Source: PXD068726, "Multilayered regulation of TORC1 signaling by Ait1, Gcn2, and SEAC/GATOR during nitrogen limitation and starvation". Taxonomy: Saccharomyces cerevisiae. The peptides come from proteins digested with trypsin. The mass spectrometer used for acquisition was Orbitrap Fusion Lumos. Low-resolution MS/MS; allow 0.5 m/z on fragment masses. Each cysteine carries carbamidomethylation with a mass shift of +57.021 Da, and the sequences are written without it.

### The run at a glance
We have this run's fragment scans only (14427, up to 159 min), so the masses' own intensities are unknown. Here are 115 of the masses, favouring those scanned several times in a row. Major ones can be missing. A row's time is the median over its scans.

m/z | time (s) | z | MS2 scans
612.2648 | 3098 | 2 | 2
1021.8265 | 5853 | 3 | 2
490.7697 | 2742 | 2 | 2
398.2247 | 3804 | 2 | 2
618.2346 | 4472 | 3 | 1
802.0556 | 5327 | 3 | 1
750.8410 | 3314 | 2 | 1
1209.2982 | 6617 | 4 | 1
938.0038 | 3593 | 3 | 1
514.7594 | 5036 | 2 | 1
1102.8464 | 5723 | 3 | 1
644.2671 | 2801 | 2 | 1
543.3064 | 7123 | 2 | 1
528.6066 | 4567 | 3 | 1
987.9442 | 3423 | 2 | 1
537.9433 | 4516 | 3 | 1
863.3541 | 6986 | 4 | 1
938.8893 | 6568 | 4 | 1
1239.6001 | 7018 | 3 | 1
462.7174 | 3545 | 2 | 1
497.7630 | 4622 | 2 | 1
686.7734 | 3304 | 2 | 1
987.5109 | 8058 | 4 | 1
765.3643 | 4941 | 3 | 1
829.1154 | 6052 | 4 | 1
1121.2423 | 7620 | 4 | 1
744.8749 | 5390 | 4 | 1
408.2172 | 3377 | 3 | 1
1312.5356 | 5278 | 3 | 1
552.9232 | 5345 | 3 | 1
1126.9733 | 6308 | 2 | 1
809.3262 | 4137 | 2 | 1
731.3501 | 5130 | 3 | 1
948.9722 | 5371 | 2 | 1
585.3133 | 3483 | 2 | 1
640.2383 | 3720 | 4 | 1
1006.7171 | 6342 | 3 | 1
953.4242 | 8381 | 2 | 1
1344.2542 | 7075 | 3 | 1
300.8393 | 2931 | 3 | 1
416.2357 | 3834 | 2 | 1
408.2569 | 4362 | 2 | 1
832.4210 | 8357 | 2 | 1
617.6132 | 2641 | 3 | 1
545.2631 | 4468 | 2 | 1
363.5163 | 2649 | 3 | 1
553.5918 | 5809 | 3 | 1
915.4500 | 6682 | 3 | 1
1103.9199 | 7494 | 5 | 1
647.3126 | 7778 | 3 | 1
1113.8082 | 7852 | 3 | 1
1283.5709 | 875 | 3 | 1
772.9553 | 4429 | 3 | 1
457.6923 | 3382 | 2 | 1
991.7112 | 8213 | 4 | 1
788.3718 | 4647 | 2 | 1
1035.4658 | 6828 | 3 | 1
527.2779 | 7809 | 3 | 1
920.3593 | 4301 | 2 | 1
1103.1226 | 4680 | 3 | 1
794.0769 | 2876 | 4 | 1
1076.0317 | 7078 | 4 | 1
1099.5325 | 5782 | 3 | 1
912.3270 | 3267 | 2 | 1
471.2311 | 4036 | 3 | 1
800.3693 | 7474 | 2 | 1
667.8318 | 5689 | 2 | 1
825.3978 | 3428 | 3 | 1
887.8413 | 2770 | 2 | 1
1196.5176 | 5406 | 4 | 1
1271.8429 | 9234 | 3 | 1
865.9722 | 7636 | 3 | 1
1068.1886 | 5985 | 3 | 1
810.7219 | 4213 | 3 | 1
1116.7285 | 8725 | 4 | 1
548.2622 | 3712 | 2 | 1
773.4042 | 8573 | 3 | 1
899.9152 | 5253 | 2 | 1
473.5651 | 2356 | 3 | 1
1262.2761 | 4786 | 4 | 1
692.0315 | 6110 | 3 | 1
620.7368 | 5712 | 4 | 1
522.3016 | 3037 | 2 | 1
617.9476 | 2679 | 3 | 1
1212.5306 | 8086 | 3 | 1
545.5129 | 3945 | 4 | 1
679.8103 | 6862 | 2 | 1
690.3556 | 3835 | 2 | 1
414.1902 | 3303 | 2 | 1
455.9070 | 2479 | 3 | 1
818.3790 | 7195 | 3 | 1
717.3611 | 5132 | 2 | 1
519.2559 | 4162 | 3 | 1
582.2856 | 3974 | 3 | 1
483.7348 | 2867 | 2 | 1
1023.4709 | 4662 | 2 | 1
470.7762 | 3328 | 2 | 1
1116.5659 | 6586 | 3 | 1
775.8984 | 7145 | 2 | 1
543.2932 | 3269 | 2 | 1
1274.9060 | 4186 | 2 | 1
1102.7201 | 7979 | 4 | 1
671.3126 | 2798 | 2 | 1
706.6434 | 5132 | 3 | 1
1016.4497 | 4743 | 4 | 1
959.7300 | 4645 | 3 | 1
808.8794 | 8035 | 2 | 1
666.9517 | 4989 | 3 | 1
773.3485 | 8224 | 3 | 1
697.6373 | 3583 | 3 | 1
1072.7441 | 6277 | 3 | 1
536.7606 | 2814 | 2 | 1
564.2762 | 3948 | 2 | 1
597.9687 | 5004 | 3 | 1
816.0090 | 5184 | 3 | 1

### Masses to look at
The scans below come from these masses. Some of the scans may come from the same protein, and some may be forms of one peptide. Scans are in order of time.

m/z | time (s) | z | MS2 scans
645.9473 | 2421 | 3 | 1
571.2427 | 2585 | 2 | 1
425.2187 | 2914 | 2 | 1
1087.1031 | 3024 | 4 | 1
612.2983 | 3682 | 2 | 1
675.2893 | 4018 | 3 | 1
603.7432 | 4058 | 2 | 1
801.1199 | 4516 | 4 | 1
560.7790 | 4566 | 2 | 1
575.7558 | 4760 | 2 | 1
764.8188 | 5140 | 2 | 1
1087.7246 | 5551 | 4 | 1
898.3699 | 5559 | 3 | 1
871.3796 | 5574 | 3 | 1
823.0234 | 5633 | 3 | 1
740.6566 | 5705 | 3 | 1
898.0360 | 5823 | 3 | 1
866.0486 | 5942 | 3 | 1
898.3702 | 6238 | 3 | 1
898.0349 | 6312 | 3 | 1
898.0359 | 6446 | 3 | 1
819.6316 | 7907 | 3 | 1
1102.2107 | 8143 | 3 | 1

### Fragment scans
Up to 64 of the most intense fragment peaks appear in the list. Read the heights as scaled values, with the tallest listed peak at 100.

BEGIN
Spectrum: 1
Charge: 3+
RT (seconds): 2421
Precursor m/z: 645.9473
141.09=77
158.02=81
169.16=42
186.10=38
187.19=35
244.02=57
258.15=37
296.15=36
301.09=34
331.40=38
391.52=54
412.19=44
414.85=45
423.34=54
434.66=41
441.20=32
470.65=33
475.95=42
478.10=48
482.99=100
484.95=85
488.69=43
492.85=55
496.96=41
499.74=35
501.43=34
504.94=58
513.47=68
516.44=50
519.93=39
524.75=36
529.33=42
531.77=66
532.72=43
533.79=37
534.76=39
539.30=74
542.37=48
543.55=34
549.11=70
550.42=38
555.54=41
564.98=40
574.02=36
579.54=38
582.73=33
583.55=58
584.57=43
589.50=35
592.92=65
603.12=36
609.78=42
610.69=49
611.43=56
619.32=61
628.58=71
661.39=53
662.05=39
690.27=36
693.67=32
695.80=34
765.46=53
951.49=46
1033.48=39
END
Assignments:
y5	619.32
y11++	661.39
b2	186.10
b3	301.09
a2	158.02
y8++ or b9++	484.95
Matches:
* NADTNVGDT[Phospho]PDHTQDKK	75%
* NADTNVGDTPDHT[Phospho]QDKK	10%
* NADT[Phospho]NVGDTPDHTQDKK	5%
Too few site-determining ions to place the modification firmly.
Protein: ATP-dependent RNA helicase DOB1 (MTR4, P47047)

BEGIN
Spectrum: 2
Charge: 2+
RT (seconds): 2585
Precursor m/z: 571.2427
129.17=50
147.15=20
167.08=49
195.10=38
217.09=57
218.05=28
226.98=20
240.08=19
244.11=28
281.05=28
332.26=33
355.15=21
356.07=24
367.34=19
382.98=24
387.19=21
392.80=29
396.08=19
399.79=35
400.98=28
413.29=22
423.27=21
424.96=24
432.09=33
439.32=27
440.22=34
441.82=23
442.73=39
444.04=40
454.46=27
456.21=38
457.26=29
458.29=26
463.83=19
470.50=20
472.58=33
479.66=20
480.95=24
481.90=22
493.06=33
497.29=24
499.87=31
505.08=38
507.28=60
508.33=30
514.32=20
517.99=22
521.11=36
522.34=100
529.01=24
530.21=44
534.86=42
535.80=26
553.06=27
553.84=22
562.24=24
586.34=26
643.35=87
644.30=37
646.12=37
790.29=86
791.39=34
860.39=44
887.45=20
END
Assignments:
y1	147.15
y3	355.15
y6	586.34
y7	643.35
y8	790.29
y9	887.45
y1-H2O	129.17
a2	226.98
p-H3PO4++	522.34
p-H2O++	562.24
y7 M+1	644.30
y8 M+1	791.39
Matches:
* SS[Phospho]PFGGSSHAK	75%
* S[Phospho]SPFGGSSHAK	20%
Too few site-determining ions to place the modification firmly.
Protein: Small ribosomal subunit protein uS12A (RPS23A, P0CX29)

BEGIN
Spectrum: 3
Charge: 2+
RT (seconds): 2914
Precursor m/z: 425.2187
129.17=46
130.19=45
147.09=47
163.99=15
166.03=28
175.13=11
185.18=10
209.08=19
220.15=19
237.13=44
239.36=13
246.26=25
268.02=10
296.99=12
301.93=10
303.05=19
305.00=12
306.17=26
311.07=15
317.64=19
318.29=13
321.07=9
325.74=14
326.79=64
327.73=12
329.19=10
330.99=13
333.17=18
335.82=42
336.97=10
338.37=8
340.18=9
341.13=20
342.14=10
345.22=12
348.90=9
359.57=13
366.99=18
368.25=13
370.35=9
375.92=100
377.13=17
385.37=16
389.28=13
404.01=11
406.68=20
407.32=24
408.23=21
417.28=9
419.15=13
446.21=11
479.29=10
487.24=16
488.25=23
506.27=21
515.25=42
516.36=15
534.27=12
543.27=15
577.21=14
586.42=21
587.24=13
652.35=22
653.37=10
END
Assignments:
y1	147.09
y2	246.26
y3	333.17
y4	446.21
b2	237.13
b3	404.01
y1-H2O	129.17
y5-H3PO4	515.25
y6-H3PO4	652.35
y6-H3PO4++	326.79
b3-H3PO4	306.17
b4-H3PO4	419.15
b5-H3PO4	506.27
a2	209.08
y5-H3PO4 M+1	516.36
y6-H3PO4 M+1	653.37
Matches:
* VHS[Phospho]LSVK	95%
Protein: Tyrosine-protein phosphatase MSG5 (MSG5, P38590)

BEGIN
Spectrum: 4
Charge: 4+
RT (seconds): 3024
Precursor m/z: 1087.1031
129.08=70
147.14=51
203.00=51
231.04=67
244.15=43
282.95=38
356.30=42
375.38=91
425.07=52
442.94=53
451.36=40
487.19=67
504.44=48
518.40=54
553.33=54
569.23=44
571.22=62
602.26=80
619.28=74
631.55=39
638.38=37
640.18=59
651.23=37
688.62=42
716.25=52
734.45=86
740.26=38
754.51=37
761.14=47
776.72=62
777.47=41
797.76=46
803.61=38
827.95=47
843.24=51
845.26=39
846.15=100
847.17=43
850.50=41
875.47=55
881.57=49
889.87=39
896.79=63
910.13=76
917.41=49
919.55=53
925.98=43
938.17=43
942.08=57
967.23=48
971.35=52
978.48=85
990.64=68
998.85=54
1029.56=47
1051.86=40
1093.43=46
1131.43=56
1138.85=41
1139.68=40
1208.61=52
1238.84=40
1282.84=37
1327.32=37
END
Assignments:
y1	147.14
y4	504.44
y5	619.28
y6	734.45
y8	978.48
y9	1093.43
y10	1208.61
y23++	1327.32
b8	875.47
b20++	1131.43
Matches:
* DKDGDDDNDNDDDDEDDHNSEGDDDDDDDDDEDDNNEK	90%
Protein: Pheromone-processing carboxypeptidase KEX1 (KEX1, P09620)

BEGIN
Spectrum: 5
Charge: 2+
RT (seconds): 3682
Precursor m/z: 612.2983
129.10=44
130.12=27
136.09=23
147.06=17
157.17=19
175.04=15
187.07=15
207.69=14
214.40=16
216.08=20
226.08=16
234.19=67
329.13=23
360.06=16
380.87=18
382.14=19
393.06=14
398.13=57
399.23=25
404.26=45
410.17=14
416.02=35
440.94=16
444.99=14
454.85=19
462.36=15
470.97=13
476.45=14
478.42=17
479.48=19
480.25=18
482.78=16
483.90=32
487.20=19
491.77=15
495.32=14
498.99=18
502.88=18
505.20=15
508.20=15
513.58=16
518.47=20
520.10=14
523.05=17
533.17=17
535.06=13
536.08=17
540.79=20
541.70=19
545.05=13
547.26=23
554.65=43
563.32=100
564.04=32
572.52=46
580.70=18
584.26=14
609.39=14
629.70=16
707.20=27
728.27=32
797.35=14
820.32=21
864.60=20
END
Assignments:
y1	147.06
y2	234.19
y4	404.26
y7	728.27
b3	329.13
b6	707.20
b7	820.32
y2-H2O	216.08
y8-H3PO4	797.35
b4-H3PO4	398.13
a1	129.10
p-H3PO4++	563.32
Matches:
* RGDS[Phospho]PNIGISK	99%
Protein: Pyrimidine pathway regulatory protein 1 (PPR1, P07272)

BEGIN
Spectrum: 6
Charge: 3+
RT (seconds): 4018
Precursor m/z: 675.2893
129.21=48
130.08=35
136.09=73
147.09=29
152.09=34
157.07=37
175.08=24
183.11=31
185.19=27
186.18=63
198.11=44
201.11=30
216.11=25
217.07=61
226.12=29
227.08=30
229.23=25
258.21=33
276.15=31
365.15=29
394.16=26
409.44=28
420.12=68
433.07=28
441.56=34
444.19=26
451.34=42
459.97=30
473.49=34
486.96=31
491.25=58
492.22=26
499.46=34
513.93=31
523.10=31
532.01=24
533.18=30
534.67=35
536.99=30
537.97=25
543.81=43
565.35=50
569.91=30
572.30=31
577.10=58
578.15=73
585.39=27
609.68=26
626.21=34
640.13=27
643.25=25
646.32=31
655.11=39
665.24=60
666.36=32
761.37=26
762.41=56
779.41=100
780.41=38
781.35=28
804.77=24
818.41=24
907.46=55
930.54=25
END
Assignments: none made
Matches: unidentified

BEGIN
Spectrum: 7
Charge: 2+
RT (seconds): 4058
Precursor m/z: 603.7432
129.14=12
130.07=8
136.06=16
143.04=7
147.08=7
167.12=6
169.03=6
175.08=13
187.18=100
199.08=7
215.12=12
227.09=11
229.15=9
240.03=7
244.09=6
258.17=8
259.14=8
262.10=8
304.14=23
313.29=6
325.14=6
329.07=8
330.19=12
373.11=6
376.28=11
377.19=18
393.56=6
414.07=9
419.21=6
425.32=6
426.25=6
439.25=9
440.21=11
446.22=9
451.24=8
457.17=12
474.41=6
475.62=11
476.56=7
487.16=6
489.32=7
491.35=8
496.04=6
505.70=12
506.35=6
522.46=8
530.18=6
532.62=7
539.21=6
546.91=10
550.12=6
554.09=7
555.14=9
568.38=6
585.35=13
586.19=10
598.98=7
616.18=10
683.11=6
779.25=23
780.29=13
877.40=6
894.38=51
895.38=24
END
Assignments:
y1	175.08
y2	304.14
y3	419.21
y6	877.40
y6++	439.25
b2	215.12
b3	330.19
y4-NH3	530.18
y5-H3PO4	616.18
y6-H3PO4	779.25
y7-H3PO4	894.38
a2	187.18
immonium Y	136.06
y6-H3PO4 M+1	780.29
y7-H3PO4 M+1	895.38
Matches:
* TLDYS[Phospho]QDER	99%
Protein: Suppressor of glycerol defect protein 1 (SGD1, Q06132)

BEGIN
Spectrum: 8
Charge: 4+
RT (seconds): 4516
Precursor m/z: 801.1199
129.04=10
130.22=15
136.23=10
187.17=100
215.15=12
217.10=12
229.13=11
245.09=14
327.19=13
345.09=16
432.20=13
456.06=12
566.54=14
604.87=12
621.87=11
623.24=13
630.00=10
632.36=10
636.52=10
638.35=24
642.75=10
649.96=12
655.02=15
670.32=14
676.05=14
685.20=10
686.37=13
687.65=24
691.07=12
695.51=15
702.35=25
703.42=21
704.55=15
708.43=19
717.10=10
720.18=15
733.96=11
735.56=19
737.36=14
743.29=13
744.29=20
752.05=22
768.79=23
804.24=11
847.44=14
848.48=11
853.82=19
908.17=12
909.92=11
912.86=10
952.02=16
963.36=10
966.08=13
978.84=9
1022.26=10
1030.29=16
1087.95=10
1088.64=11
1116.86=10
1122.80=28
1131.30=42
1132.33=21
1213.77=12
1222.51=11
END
Assignments:
y3	345.09
y4	432.20
y6	632.36
y18++	1030.29
y19++	1087.95
y20++	1131.30
b2	215.15
y1-H2O	129.04
y3-H2O	327.19
a2	187.17
Matches:
* TIDES[Phospho]NSISDENNVDNKREDVNVTSPTK as its M+1 isotope	45%
* TIDESNS[Phospho]ISDENNVDNKREDVNVTSPTK as its M+1 isotope	30%
* TIDESNSIS[Phospho]DENNVDNKREDVNVTSPTK as its M+1 isotope	5%
Too few site-determining ions to place the modification firmly.
Protein: Vacuolar protein sorting-associated protein 41 (VPS41, P38959), if the peptide is right

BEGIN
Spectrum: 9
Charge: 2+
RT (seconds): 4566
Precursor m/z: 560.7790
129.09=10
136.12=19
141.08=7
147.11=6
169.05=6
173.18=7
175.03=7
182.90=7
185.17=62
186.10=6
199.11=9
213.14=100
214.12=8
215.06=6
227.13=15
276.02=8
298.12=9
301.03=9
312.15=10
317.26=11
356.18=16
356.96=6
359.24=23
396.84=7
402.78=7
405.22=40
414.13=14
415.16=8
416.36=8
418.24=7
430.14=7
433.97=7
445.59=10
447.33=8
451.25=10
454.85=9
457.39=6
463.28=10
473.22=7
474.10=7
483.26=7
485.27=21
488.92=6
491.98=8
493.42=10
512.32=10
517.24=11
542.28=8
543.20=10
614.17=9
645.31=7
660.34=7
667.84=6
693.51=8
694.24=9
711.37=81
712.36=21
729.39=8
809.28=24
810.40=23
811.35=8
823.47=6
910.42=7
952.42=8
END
Assignments:
y1	175.03
y3	359.24
y7	809.28
y7++	405.22
y8++	454.85
b2	213.14
b3	312.15
y5-H3PO4	485.27
y6-H2O	694.24
y7-H3PO4	711.37
y7-H3PO4++	356.18
a2	185.17
Matches:
* IVVPEGS[Phospho]PSR	98%
Protein: Vacuolar protein sorting-associated protein 54 (VPS54, Q12071)

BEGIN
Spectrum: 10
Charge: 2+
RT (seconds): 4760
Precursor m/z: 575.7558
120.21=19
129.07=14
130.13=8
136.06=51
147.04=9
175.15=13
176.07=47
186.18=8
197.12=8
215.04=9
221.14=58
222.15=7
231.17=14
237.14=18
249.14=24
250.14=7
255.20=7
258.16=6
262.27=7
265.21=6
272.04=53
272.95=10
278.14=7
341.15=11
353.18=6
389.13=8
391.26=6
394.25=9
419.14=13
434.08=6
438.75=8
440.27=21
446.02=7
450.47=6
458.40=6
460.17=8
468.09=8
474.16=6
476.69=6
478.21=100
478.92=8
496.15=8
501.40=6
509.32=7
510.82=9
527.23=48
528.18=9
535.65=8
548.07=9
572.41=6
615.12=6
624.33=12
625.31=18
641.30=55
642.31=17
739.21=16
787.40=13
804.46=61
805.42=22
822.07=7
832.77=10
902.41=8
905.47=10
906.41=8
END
Assignments:
y1	175.15
y2	272.04
y5	625.31
y6	739.21
y7	902.41
b2	249.14
y2-NH3	255.20
y3-H3PO4	341.15
y4-H3PO4	440.27
y6-H3PO4	641.30
y7-H3PO4	804.46
y8-H3PO4	905.47
b2-H2O	231.17
b3-H2O	394.25
b4-NH3	509.32
a2	221.14
p-H3PO4++	527.23
immonium Y	136.06
y6-H3PO4 M+1	642.31
y7-H3PO4 M+1	805.42
Matches:
* FTYNSVS[Phospho]PR	95%
* FTYNS[Phospho]VSPR	5%
Too few site-determining ions to place the modification firmly.
Protein: Restriction of telomere capping protein 1 (RTC1, Q08281)

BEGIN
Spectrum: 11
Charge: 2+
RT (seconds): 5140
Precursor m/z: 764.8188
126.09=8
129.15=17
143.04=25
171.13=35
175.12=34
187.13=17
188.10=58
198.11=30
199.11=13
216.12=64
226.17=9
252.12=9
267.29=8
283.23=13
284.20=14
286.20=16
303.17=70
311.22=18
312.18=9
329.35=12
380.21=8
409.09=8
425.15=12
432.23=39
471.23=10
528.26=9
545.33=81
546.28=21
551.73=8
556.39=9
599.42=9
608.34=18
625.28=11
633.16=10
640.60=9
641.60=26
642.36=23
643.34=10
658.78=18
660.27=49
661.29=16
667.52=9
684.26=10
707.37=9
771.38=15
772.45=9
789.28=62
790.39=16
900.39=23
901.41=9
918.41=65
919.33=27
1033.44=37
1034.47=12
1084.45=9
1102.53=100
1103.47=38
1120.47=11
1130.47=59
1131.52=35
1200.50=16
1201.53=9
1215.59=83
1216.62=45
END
Assignments:
y1	175.12
y2	303.17
y3	432.23
y4	545.33
y5	660.27
y6	789.28
y7	918.41
y8	1033.44
y9	1200.50
b2	216.12
y2-NH3	286.20
y4-NH3	528.26
y7-H2O	900.39
y9-H3PO4	1102.53
y9-H3PO4++	551.73
y10-H3PO4	1215.59
y10-H3PO4++	608.34
y11-H3PO4++	658.78
b2-H2O	198.11
b3-H2O	311.22
a2	188.10
b7-H3PO4 or y6-H2O	771.38
y4 M+1	546.28
y5 M+1	661.29
y6 M+1	790.39
y7 M+1	919.33
y8 M+1	1034.47
y9-H3PO4 M+1	1103.47
y9 M+1	1201.53
y10-H3PO4 M+1	1216.62
Matches:
* NTLS[Phospho]DEEDLEQR	99%
Protein: Transcriptional regulator NRG1 (NRG1, Q03125)

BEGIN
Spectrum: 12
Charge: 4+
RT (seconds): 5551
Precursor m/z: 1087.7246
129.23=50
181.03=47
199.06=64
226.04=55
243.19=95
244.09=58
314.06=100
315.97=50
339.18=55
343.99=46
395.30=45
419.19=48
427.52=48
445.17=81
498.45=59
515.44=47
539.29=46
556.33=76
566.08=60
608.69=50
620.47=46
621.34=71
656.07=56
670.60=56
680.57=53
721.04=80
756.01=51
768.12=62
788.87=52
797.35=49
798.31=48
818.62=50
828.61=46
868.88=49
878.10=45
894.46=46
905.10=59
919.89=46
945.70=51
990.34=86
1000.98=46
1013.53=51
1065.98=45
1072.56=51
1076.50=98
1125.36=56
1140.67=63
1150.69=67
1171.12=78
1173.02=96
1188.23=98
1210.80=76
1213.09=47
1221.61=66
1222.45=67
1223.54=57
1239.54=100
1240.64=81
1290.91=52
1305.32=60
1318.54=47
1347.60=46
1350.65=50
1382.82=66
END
Assignments:
y4	419.19
y6	621.34
y7	768.12
y10	1013.53
y12	1239.54
b4	445.17
b19++	1065.98
y12 M+1	1240.64
Matches:
* SDLEAATDEQDRENTNDEPDTNQKLPT[Phospho]PEGSTFSDTGNK as its M+1 isotope	65%
* SDLEAATDEQDRENTNDEPDT[Phospho]NQKLPTPEGSTFSDTGNK as its M+1 isotope	10%
* SDLEAAT[Phospho]DEQDRENTNDEPDTNQKLPTPEGSTFSDTGNK as its M+1 isotope	10%
* SDLEAATDEQDRENT[Phospho]NDEPDTNQKLPTPEGSTFSDTGNK as its M+1 isotope	5%
Too few site-determining ions to place the modification firmly.
Protein: SAGA complex subunit SPT7 (SPT7, P35177)

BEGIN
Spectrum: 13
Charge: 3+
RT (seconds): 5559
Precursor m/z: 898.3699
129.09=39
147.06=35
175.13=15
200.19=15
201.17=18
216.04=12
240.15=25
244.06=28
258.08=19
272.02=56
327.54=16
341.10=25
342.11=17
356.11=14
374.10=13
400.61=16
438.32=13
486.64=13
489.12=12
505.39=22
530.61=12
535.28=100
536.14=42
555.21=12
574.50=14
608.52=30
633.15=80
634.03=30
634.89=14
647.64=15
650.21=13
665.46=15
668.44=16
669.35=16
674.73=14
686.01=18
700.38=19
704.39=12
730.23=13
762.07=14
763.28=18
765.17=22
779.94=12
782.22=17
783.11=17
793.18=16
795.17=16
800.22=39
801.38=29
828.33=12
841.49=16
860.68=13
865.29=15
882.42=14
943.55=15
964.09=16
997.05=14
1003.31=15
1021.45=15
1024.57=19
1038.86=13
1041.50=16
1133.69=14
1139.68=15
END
Assignments:
y1	175.13
y2	272.02
y5	633.15
y18++	1038.86
b7	730.23
y3-H3PO4	341.10
y4-H3PO4	438.32
y6-H3PO4	650.21
b3-H3PO4	244.06
b19-H2O++	1021.45
y5 M+1	634.03
Matches:
* SS[Phospho]SSTSLNSHSPLMTAM[Oxidation]EDPPS[Phospho]PR as its M+1 isotope	20%
* S[Phospho]SSSTSLNSHSPLMTAM[Oxidation]EDPPS[Phospho]PR as its M+1 isotope	20%
* SSS[Phospho]STSLNSHSPLMTAM[Oxidation]EDPPS[Phospho]PR as its M+1 isotope	15%
* SSSSTSLNSHS[Phospho]PLMTAM[Oxidation]EDPPS[Phospho]PR as its M+1 isotope	10%
Too few site-determining ions to place the modification firmly.
Protein: Protein SDS24 (SDS24, P38314), if the peptide is right

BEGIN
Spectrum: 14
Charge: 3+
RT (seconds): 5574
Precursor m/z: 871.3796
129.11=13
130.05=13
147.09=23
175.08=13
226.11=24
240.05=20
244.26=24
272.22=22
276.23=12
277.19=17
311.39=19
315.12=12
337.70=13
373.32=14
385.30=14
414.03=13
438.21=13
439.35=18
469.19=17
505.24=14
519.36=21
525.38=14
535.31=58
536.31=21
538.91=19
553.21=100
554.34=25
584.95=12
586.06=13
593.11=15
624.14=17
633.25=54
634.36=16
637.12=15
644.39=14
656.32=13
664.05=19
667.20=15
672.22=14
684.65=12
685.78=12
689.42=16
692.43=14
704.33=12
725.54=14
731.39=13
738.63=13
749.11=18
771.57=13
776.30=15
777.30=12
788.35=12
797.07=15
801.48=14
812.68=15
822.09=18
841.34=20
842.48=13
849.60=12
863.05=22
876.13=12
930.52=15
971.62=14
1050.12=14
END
Assignments:
y2	272.22
y5	553.21
y4-H2O	438.21
y5-H2O	535.31
y16-H3PO4++	876.13
a2	147.09
y1 or b2	175.08
y5-H2O M+1	536.31
y5 M+1	554.34
Matches:
* SSSSTSLNSHS[Phospho]PLM[Oxidation]TAMEDPPSPR	25%
* SSSSTSLNSHSPLM[Oxidation]TAMEDPPS[Phospho]PR	25%
* SSSSTSLNS[Phospho]HSPLM[Oxidation]TAMEDPPSPR	15%
* SSSSTSLNSHSPLM[Oxidation]T[Phospho]AMEDPPSPR	5%
Too few site-determining ions to place the modification firmly.
Protein: Protein SDS24 (SDS24, P38314), if the peptide is right

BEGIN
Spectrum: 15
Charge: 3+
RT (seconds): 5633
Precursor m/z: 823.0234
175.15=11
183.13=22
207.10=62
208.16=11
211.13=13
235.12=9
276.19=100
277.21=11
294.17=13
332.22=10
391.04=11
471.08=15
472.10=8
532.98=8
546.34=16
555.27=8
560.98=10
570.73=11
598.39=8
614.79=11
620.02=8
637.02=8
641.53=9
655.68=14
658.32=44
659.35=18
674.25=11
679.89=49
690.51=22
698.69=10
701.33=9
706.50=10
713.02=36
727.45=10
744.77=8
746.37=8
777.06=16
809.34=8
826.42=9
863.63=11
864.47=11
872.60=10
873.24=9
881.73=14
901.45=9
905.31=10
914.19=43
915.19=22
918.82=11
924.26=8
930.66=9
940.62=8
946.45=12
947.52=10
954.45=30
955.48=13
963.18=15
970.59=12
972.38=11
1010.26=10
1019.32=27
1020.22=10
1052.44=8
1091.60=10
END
Assignments:
y1	175.15
y2	276.19
y3	391.04
y6	658.32
y8	924.26
y10	1052.44
y18+++	713.02
b2	235.12
b3	332.22
y7-H3PO4	727.45
y8-H3PO4	826.42
y11-H3PO4	1091.60
y11-H3PO4++	546.34
y16-H3PO4++	872.60
y17-H3PO4++	963.18
b17-H3PO4++	940.62
a2	207.10
y16+++ or y12-H3PO4++	614.79
b15++ or b16-H3PO4++	905.31
Matches:
* SFPLT[Phospho]QEEEHHGAVS[Phospho]PAVDTR	95%
Protein: SAGA complex subunit SPT7 (SPT7, P35177)

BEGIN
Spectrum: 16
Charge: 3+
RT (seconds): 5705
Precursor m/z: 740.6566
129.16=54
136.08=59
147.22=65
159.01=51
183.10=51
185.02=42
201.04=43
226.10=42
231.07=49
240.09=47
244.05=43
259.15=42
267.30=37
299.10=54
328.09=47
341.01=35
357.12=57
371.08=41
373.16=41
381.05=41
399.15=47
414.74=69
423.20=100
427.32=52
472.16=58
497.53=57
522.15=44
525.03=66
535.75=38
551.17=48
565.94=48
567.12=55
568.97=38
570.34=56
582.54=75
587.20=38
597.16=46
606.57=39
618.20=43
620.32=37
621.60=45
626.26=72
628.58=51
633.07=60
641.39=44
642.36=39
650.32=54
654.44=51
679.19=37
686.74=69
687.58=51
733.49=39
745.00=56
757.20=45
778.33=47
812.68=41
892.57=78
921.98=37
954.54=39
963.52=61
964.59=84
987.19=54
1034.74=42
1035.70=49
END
Assignments:
y1	147.22
y3	423.20
y4	522.15
y5	650.32
y6	778.33
y7	892.57
y8	963.52
y9	1034.74
b2	259.15
b4	525.03
a2	231.07
immonium Y	136.08
Matches:
* EES[Phospho]VGSDDDATAANQQVYLK	55%
* EESVGS[Phospho]DDDATAANQQVYLK	30%
* EESVGSDDDAT[Phospho]AANQQVYLK	10%
Too few site-determining ions to place the modification firmly.
Protein: Protein arginine N-methyltransferase 2 (RMT2, Q03305)

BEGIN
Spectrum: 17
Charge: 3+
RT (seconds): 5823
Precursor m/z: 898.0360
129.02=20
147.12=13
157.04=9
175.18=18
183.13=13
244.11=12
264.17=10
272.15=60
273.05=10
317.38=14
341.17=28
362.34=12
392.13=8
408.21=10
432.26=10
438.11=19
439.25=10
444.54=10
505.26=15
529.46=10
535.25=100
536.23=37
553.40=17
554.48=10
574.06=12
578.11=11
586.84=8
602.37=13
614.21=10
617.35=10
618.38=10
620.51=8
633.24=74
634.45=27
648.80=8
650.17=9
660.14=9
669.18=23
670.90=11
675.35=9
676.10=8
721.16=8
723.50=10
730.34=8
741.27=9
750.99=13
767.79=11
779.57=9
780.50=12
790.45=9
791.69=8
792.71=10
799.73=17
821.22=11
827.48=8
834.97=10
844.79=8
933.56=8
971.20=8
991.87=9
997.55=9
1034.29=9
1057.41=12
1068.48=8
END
Assignments:
y1	175.18
y2	272.15
y5	633.24
y12++	721.16
b10	1068.48
b16++	834.97
y3-H3PO4	341.17
y4-H3PO4	438.11
y5-H3PO4	535.25
y6-H3PO4	650.17
y9-H3PO4	997.55
b3-H3PO4	244.11
b5-H3PO4	432.26
b11-H3PO4	1057.41
b11-H3PO4++	529.46
b15-H2O++	790.45
b2-H3PO4 or y1-H2O	157.04
b11++ or b12-H3PO4++	578.11
b6 or y16+++	617.35
Matches:
* S[Phospho]SSSTSLNSHSPLMTAM[Oxidation]EDPPS[Phospho]PR	35%
* SS[Phospho]SSTSLNSHSPLMTAM[Oxidation]EDPPS[Phospho]PR	30%
* SSSS[Phospho]TSLNSHSPLMTAM[Oxidation]EDPPS[Phospho]PR	10%
* SSSSTS[Phospho]LNSHSPLMTAM[Oxidation]EDPPS[Phospho]PR	5%
Too few site-determining ions to place the modification firmly.
Protein: Protein SDS24 (SDS24, P38314), if the peptide is right

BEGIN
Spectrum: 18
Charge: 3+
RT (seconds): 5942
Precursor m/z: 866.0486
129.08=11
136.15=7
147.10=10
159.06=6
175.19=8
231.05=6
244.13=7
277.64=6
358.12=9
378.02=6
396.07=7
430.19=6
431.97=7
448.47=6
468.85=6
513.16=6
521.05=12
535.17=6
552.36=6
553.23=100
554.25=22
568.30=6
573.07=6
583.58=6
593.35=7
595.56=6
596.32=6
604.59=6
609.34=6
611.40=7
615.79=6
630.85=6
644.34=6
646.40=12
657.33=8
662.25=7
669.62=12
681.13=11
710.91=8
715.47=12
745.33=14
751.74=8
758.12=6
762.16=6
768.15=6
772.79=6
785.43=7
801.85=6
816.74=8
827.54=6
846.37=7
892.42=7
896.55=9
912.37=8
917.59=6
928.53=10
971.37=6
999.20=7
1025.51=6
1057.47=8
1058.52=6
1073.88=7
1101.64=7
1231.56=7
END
Assignments:
y5	553.23
y8	928.53
y11	1231.56
b3-H2O	244.13
b11-H3PO4	1057.47
a2	147.10
y5 M+1	554.25
b11-H3PO4 M+1	1058.52
Matches:
* SSSSTSLNSHS[Phospho]PLMTAMEDPPSPR	60%
* SSSSTSLNS[Phospho]HSPLMTAMEDPPSPR	5%
Too few site-determining ions to place the modification firmly.
Protein: Protein SDS24 (SDS24, P38314), if the peptide is right

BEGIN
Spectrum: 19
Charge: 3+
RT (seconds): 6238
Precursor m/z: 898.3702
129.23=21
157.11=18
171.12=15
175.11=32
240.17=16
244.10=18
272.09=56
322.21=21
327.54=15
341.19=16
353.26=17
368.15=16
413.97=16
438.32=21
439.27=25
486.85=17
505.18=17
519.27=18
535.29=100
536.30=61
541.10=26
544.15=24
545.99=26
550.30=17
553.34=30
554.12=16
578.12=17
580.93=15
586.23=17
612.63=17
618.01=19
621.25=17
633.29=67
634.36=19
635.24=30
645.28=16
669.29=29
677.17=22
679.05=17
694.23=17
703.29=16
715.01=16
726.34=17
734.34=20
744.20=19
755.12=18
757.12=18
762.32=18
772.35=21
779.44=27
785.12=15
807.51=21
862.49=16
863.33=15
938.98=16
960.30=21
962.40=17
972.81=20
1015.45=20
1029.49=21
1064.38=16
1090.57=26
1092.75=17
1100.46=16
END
Assignments:
y2	272.09
y3	439.27
y5	633.29
y3-H3PO4	341.19
y4-H3PO4	438.32
y5-H3PO4	535.29
y7-H3PO4	779.44
y18-H3PO4++	1029.49
b3-H2O	244.10
b2-H2O or y1-H2O	157.11
y1 or b2	175.11
b6-H2O or y4-NH3	519.27
b18++ or y17-H3PO4++	972.81
Matches:
* SSSSTSLNSHS[Phospho]PLMTAM[Oxidation]EDPPS[Phospho]PR as its M+1 isotope	30%
* S[Phospho]SSSTSLNSHSPLM[Oxidation]TAMEDPPS[Phospho]PR as its M+1 isotope	15%
* SSSSTSLNSHS[Phospho]PLM[Oxidation]TAMEDPPS[Phospho]PR as its M+1 isotope	15%
* SS[Phospho]SSTSLNSHSPLM[Oxidation]TAMEDPPS[Phospho]PR as its M+1 isotope	10%
Too few site-determining ions to place the modification firmly.
Protein: Protein SDS24 (SDS24, P38314), if the peptide is right

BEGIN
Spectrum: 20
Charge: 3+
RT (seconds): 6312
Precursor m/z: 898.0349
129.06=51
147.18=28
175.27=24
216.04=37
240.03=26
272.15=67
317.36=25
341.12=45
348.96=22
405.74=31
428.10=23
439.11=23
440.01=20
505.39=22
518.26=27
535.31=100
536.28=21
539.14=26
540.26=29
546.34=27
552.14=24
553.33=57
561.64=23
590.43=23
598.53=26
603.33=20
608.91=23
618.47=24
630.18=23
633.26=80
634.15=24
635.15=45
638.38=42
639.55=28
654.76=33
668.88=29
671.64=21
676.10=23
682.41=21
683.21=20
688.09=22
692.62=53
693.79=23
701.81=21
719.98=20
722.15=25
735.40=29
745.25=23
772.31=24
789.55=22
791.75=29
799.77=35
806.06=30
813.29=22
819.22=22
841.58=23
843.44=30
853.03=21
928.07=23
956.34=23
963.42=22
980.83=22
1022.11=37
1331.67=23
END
Assignments:
y2	272.15
y3	439.11
y5	633.26
y5++	317.36
y14++	853.03
y17++	1022.11
b4	348.96
b15++	799.77
y3-H3PO4	341.12
y4-H2O	518.26
y5-H3PO4	535.31
a2	147.18
y1 or b2	175.27
y5 M+1	634.15
Matches:
* SSSSTSLNSHS[Phospho]PLMTAM[Oxidation]EDPPS[Phospho]PR	55%
* SSSSTSLNS[Phospho]HSPLMTAM[Oxidation]EDPPS[Phospho]PR	5%
* S[Phospho]SSSTSLNSHSPLMTAM[Oxidation]EDPPS[Phospho]PR	5%
Too few site-determining ions to place the modification firmly.
Protein: Protein SDS24 (SDS24, P38314), if the peptide is right

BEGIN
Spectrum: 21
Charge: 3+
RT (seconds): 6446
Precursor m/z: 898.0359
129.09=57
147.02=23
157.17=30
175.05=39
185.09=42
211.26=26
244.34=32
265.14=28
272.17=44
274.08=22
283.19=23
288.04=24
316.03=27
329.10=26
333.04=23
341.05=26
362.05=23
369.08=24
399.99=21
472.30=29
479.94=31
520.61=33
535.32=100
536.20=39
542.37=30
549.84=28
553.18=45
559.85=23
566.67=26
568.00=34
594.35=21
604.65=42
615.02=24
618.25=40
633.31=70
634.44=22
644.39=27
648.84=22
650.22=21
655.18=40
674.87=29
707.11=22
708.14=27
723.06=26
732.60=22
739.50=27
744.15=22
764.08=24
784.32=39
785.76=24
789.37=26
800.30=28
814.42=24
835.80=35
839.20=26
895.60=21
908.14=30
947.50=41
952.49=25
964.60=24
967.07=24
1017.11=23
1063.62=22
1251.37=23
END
Assignments:
y1	175.05
y2	272.17
y5	633.31
y17+++	655.18
y21+++	784.32
b17++	908.14
y3-H3PO4	341.05
y5-H3PO4	535.32
y6-H3PO4	650.22
y14-H3PO4++	764.08
b14-H3PO4++	708.14
y1-H2O or b2-H3PO4	157.17
Matches:
* S[Phospho]SSSTSLNSHSPLM[Oxidation]TAMEDPPS[Phospho]PR	30%
* SSSSTSLNSHSPLMT[Phospho]AM[Oxidation]EDPPS[Phospho]PR	20%
* SS[Phospho]SSTSLNSHSPLM[Oxidation]TAMEDPPS[Phospho]PR	20%
* SSSSTSLNSHS[Phospho]PLM[Oxidation]TAMEDPPS[Phospho]PR	5%
Too few site-determining ions to place the modification firmly.
Protein: Protein SDS24 (SDS24, P38314), if the peptide is right

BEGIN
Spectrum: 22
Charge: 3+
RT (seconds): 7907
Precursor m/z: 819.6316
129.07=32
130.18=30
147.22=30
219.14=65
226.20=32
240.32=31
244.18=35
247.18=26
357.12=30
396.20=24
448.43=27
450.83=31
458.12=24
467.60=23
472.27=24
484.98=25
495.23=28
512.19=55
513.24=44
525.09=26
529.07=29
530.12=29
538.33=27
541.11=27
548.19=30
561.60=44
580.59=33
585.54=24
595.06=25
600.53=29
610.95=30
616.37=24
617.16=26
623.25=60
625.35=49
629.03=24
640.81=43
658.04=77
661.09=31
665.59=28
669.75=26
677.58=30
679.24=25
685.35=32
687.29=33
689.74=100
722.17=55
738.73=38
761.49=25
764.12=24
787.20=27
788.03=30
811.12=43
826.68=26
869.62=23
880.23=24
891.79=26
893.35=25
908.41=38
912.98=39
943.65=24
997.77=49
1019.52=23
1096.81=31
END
Assignments: none made
Matches: not identified

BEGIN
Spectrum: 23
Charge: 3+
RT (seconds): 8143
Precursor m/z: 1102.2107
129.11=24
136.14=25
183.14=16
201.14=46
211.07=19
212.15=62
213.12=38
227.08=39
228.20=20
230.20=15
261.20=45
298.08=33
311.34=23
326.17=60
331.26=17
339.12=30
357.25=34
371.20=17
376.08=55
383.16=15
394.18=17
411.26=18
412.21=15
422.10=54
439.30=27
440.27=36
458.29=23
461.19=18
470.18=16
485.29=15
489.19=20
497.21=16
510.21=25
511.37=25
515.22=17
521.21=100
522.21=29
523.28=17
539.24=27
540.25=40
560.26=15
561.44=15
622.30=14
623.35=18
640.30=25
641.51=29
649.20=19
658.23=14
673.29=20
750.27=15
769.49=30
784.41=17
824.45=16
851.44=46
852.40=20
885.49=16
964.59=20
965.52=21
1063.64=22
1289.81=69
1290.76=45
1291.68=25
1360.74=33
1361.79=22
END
Assignments:
y2	261.20
y4	521.21
y7	851.44
y8	964.59
y9	1063.64
y11	1289.81
y12	1360.74
b3	357.25
b4	458.29
b6	658.23
y1-H2O	129.11
b2-H2O	211.07
b3-H2O	339.12
b4-H2O	440.27
b5-H2O	539.24
b5-NH3	540.25
b6-H2O	640.30
a2	201.14
immonium Y	136.14
y4 M+1	522.21
y7 M+1	852.40
y11 M+1	1290.76
y12 M+1	1361.79
Matches:
* EVQTVTWTLCGT[Phospho]PDYIAPEVITTKPYNK	65%
* EVQTVTWT[Phospho]LCGTPDYIAPEVITTKPYNK	10%
* EVQTVTWTLCGTPDY[Phospho]IAPEVITTKPYNK	10%
Too few site-determining ions to place the modification firmly.
Protein: cAMP-dependent protein kinase type 2 (TPK2, P06245)

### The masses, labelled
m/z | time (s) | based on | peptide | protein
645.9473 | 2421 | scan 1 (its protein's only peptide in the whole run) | NADTNVGDT[Phospho]PDHTQDKK (site uncertain) | MTR4 (rests on one peptide)
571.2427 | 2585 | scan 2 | SS[Phospho]PFGGSSHAK (site uncertain) | RPS23A
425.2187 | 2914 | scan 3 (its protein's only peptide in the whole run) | VHS[Phospho]LSVK | MSG5 (rests on one peptide)
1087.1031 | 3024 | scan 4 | DKDGDDDNDNDDDDEDDHNSEGDDDDDDDDDEDDNNEK | KEX1
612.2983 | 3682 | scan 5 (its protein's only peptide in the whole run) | RGDS[Phospho]PNIGISK | PPR1 (rests on one peptide)
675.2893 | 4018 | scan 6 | unknown | -
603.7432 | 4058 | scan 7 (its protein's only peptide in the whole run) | TLDYS[Phospho]QDER | SGD1 (rests on one peptide)
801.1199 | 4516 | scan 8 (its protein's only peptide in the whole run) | TIDES[Phospho]NSISDENNVDNKREDVNVTSPTK as its M+1 isotope (only a guess) | VPS41, if the peptide is right (rests on one peptide)
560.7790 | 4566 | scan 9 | IVVPEGS[Phospho]PSR | VPS54
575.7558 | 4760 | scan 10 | FTYNSVS[Phospho]PR (site uncertain) | RTC1
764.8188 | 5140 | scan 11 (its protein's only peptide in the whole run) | NTLS[Phospho]DEEDLEQR | NRG1 (rests on one peptide)
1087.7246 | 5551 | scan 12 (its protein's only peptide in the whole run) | SDLEAATDEQDRENTNDEPDTNQKLPT[Phospho]PEGSTFSDTGNK as its M+1 isotope (site uncertain) | SPT7 (rests on one peptide)
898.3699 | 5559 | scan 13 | SS[Phospho]SSTSLNSHSPLMTAM[Oxidation]EDPPS[Phospho]PR as its M+1 isotope (only a guess) | SDS24, if the peptide is right
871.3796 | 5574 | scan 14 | SSSSTSLNSHS[Phospho]PLM[Oxidation]TAMEDPPSPR (only a guess) | SDS24, if the peptide is right
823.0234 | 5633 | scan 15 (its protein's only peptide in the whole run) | SFPLT[Phospho]QEEEHHGAVS[Phospho]PAVDTR | SPT7 (rests on one peptide)
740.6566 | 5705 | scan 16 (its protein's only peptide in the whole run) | EES[Phospho]VGSDDDATAANQQVYLK (site uncertain) | RMT2 (rests on one peptide)
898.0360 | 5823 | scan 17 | S[Phospho]SSSTSLNSHSPLMTAM[Oxidation]EDPPS[Phospho]PR (only a guess) | SDS24, if the peptide is right
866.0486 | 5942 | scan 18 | SSSSTSLNSHS[Phospho]PLMTAMEDPPSPR (uncertain) | SDS24, if the peptide is right
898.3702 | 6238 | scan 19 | SSSSTSLNSHS[Phospho]PLMTAM[Oxidation]EDPPS[Phospho]PR as its M+1 isotope (only a guess) | SDS24, if the peptide is right
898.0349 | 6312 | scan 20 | SSSSTSLNSHS[Phospho]PLMTAM[Oxidation]EDPPS[Phospho]PR (uncertain) | SDS24, if the peptide is right
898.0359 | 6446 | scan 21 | S[Phospho]SSSTSLNSHSPLM[Oxidation]TAMEDPPS[Phospho]PR (only a guess) | SDS24, if the peptide is right
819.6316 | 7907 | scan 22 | unknown | -
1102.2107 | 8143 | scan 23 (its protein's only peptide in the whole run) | EVQTVTWTLCGT[Phospho]PDYIAPEVITTKPYNK (site uncertain) | TPK2 (rests on one peptide)

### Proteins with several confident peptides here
- Scans 12 and 15: 2 peptides of SAGA complex subunit SPT7 (SPT7, P35177). These scans cover residues 74-94 and 341-379 of its 1332 residues.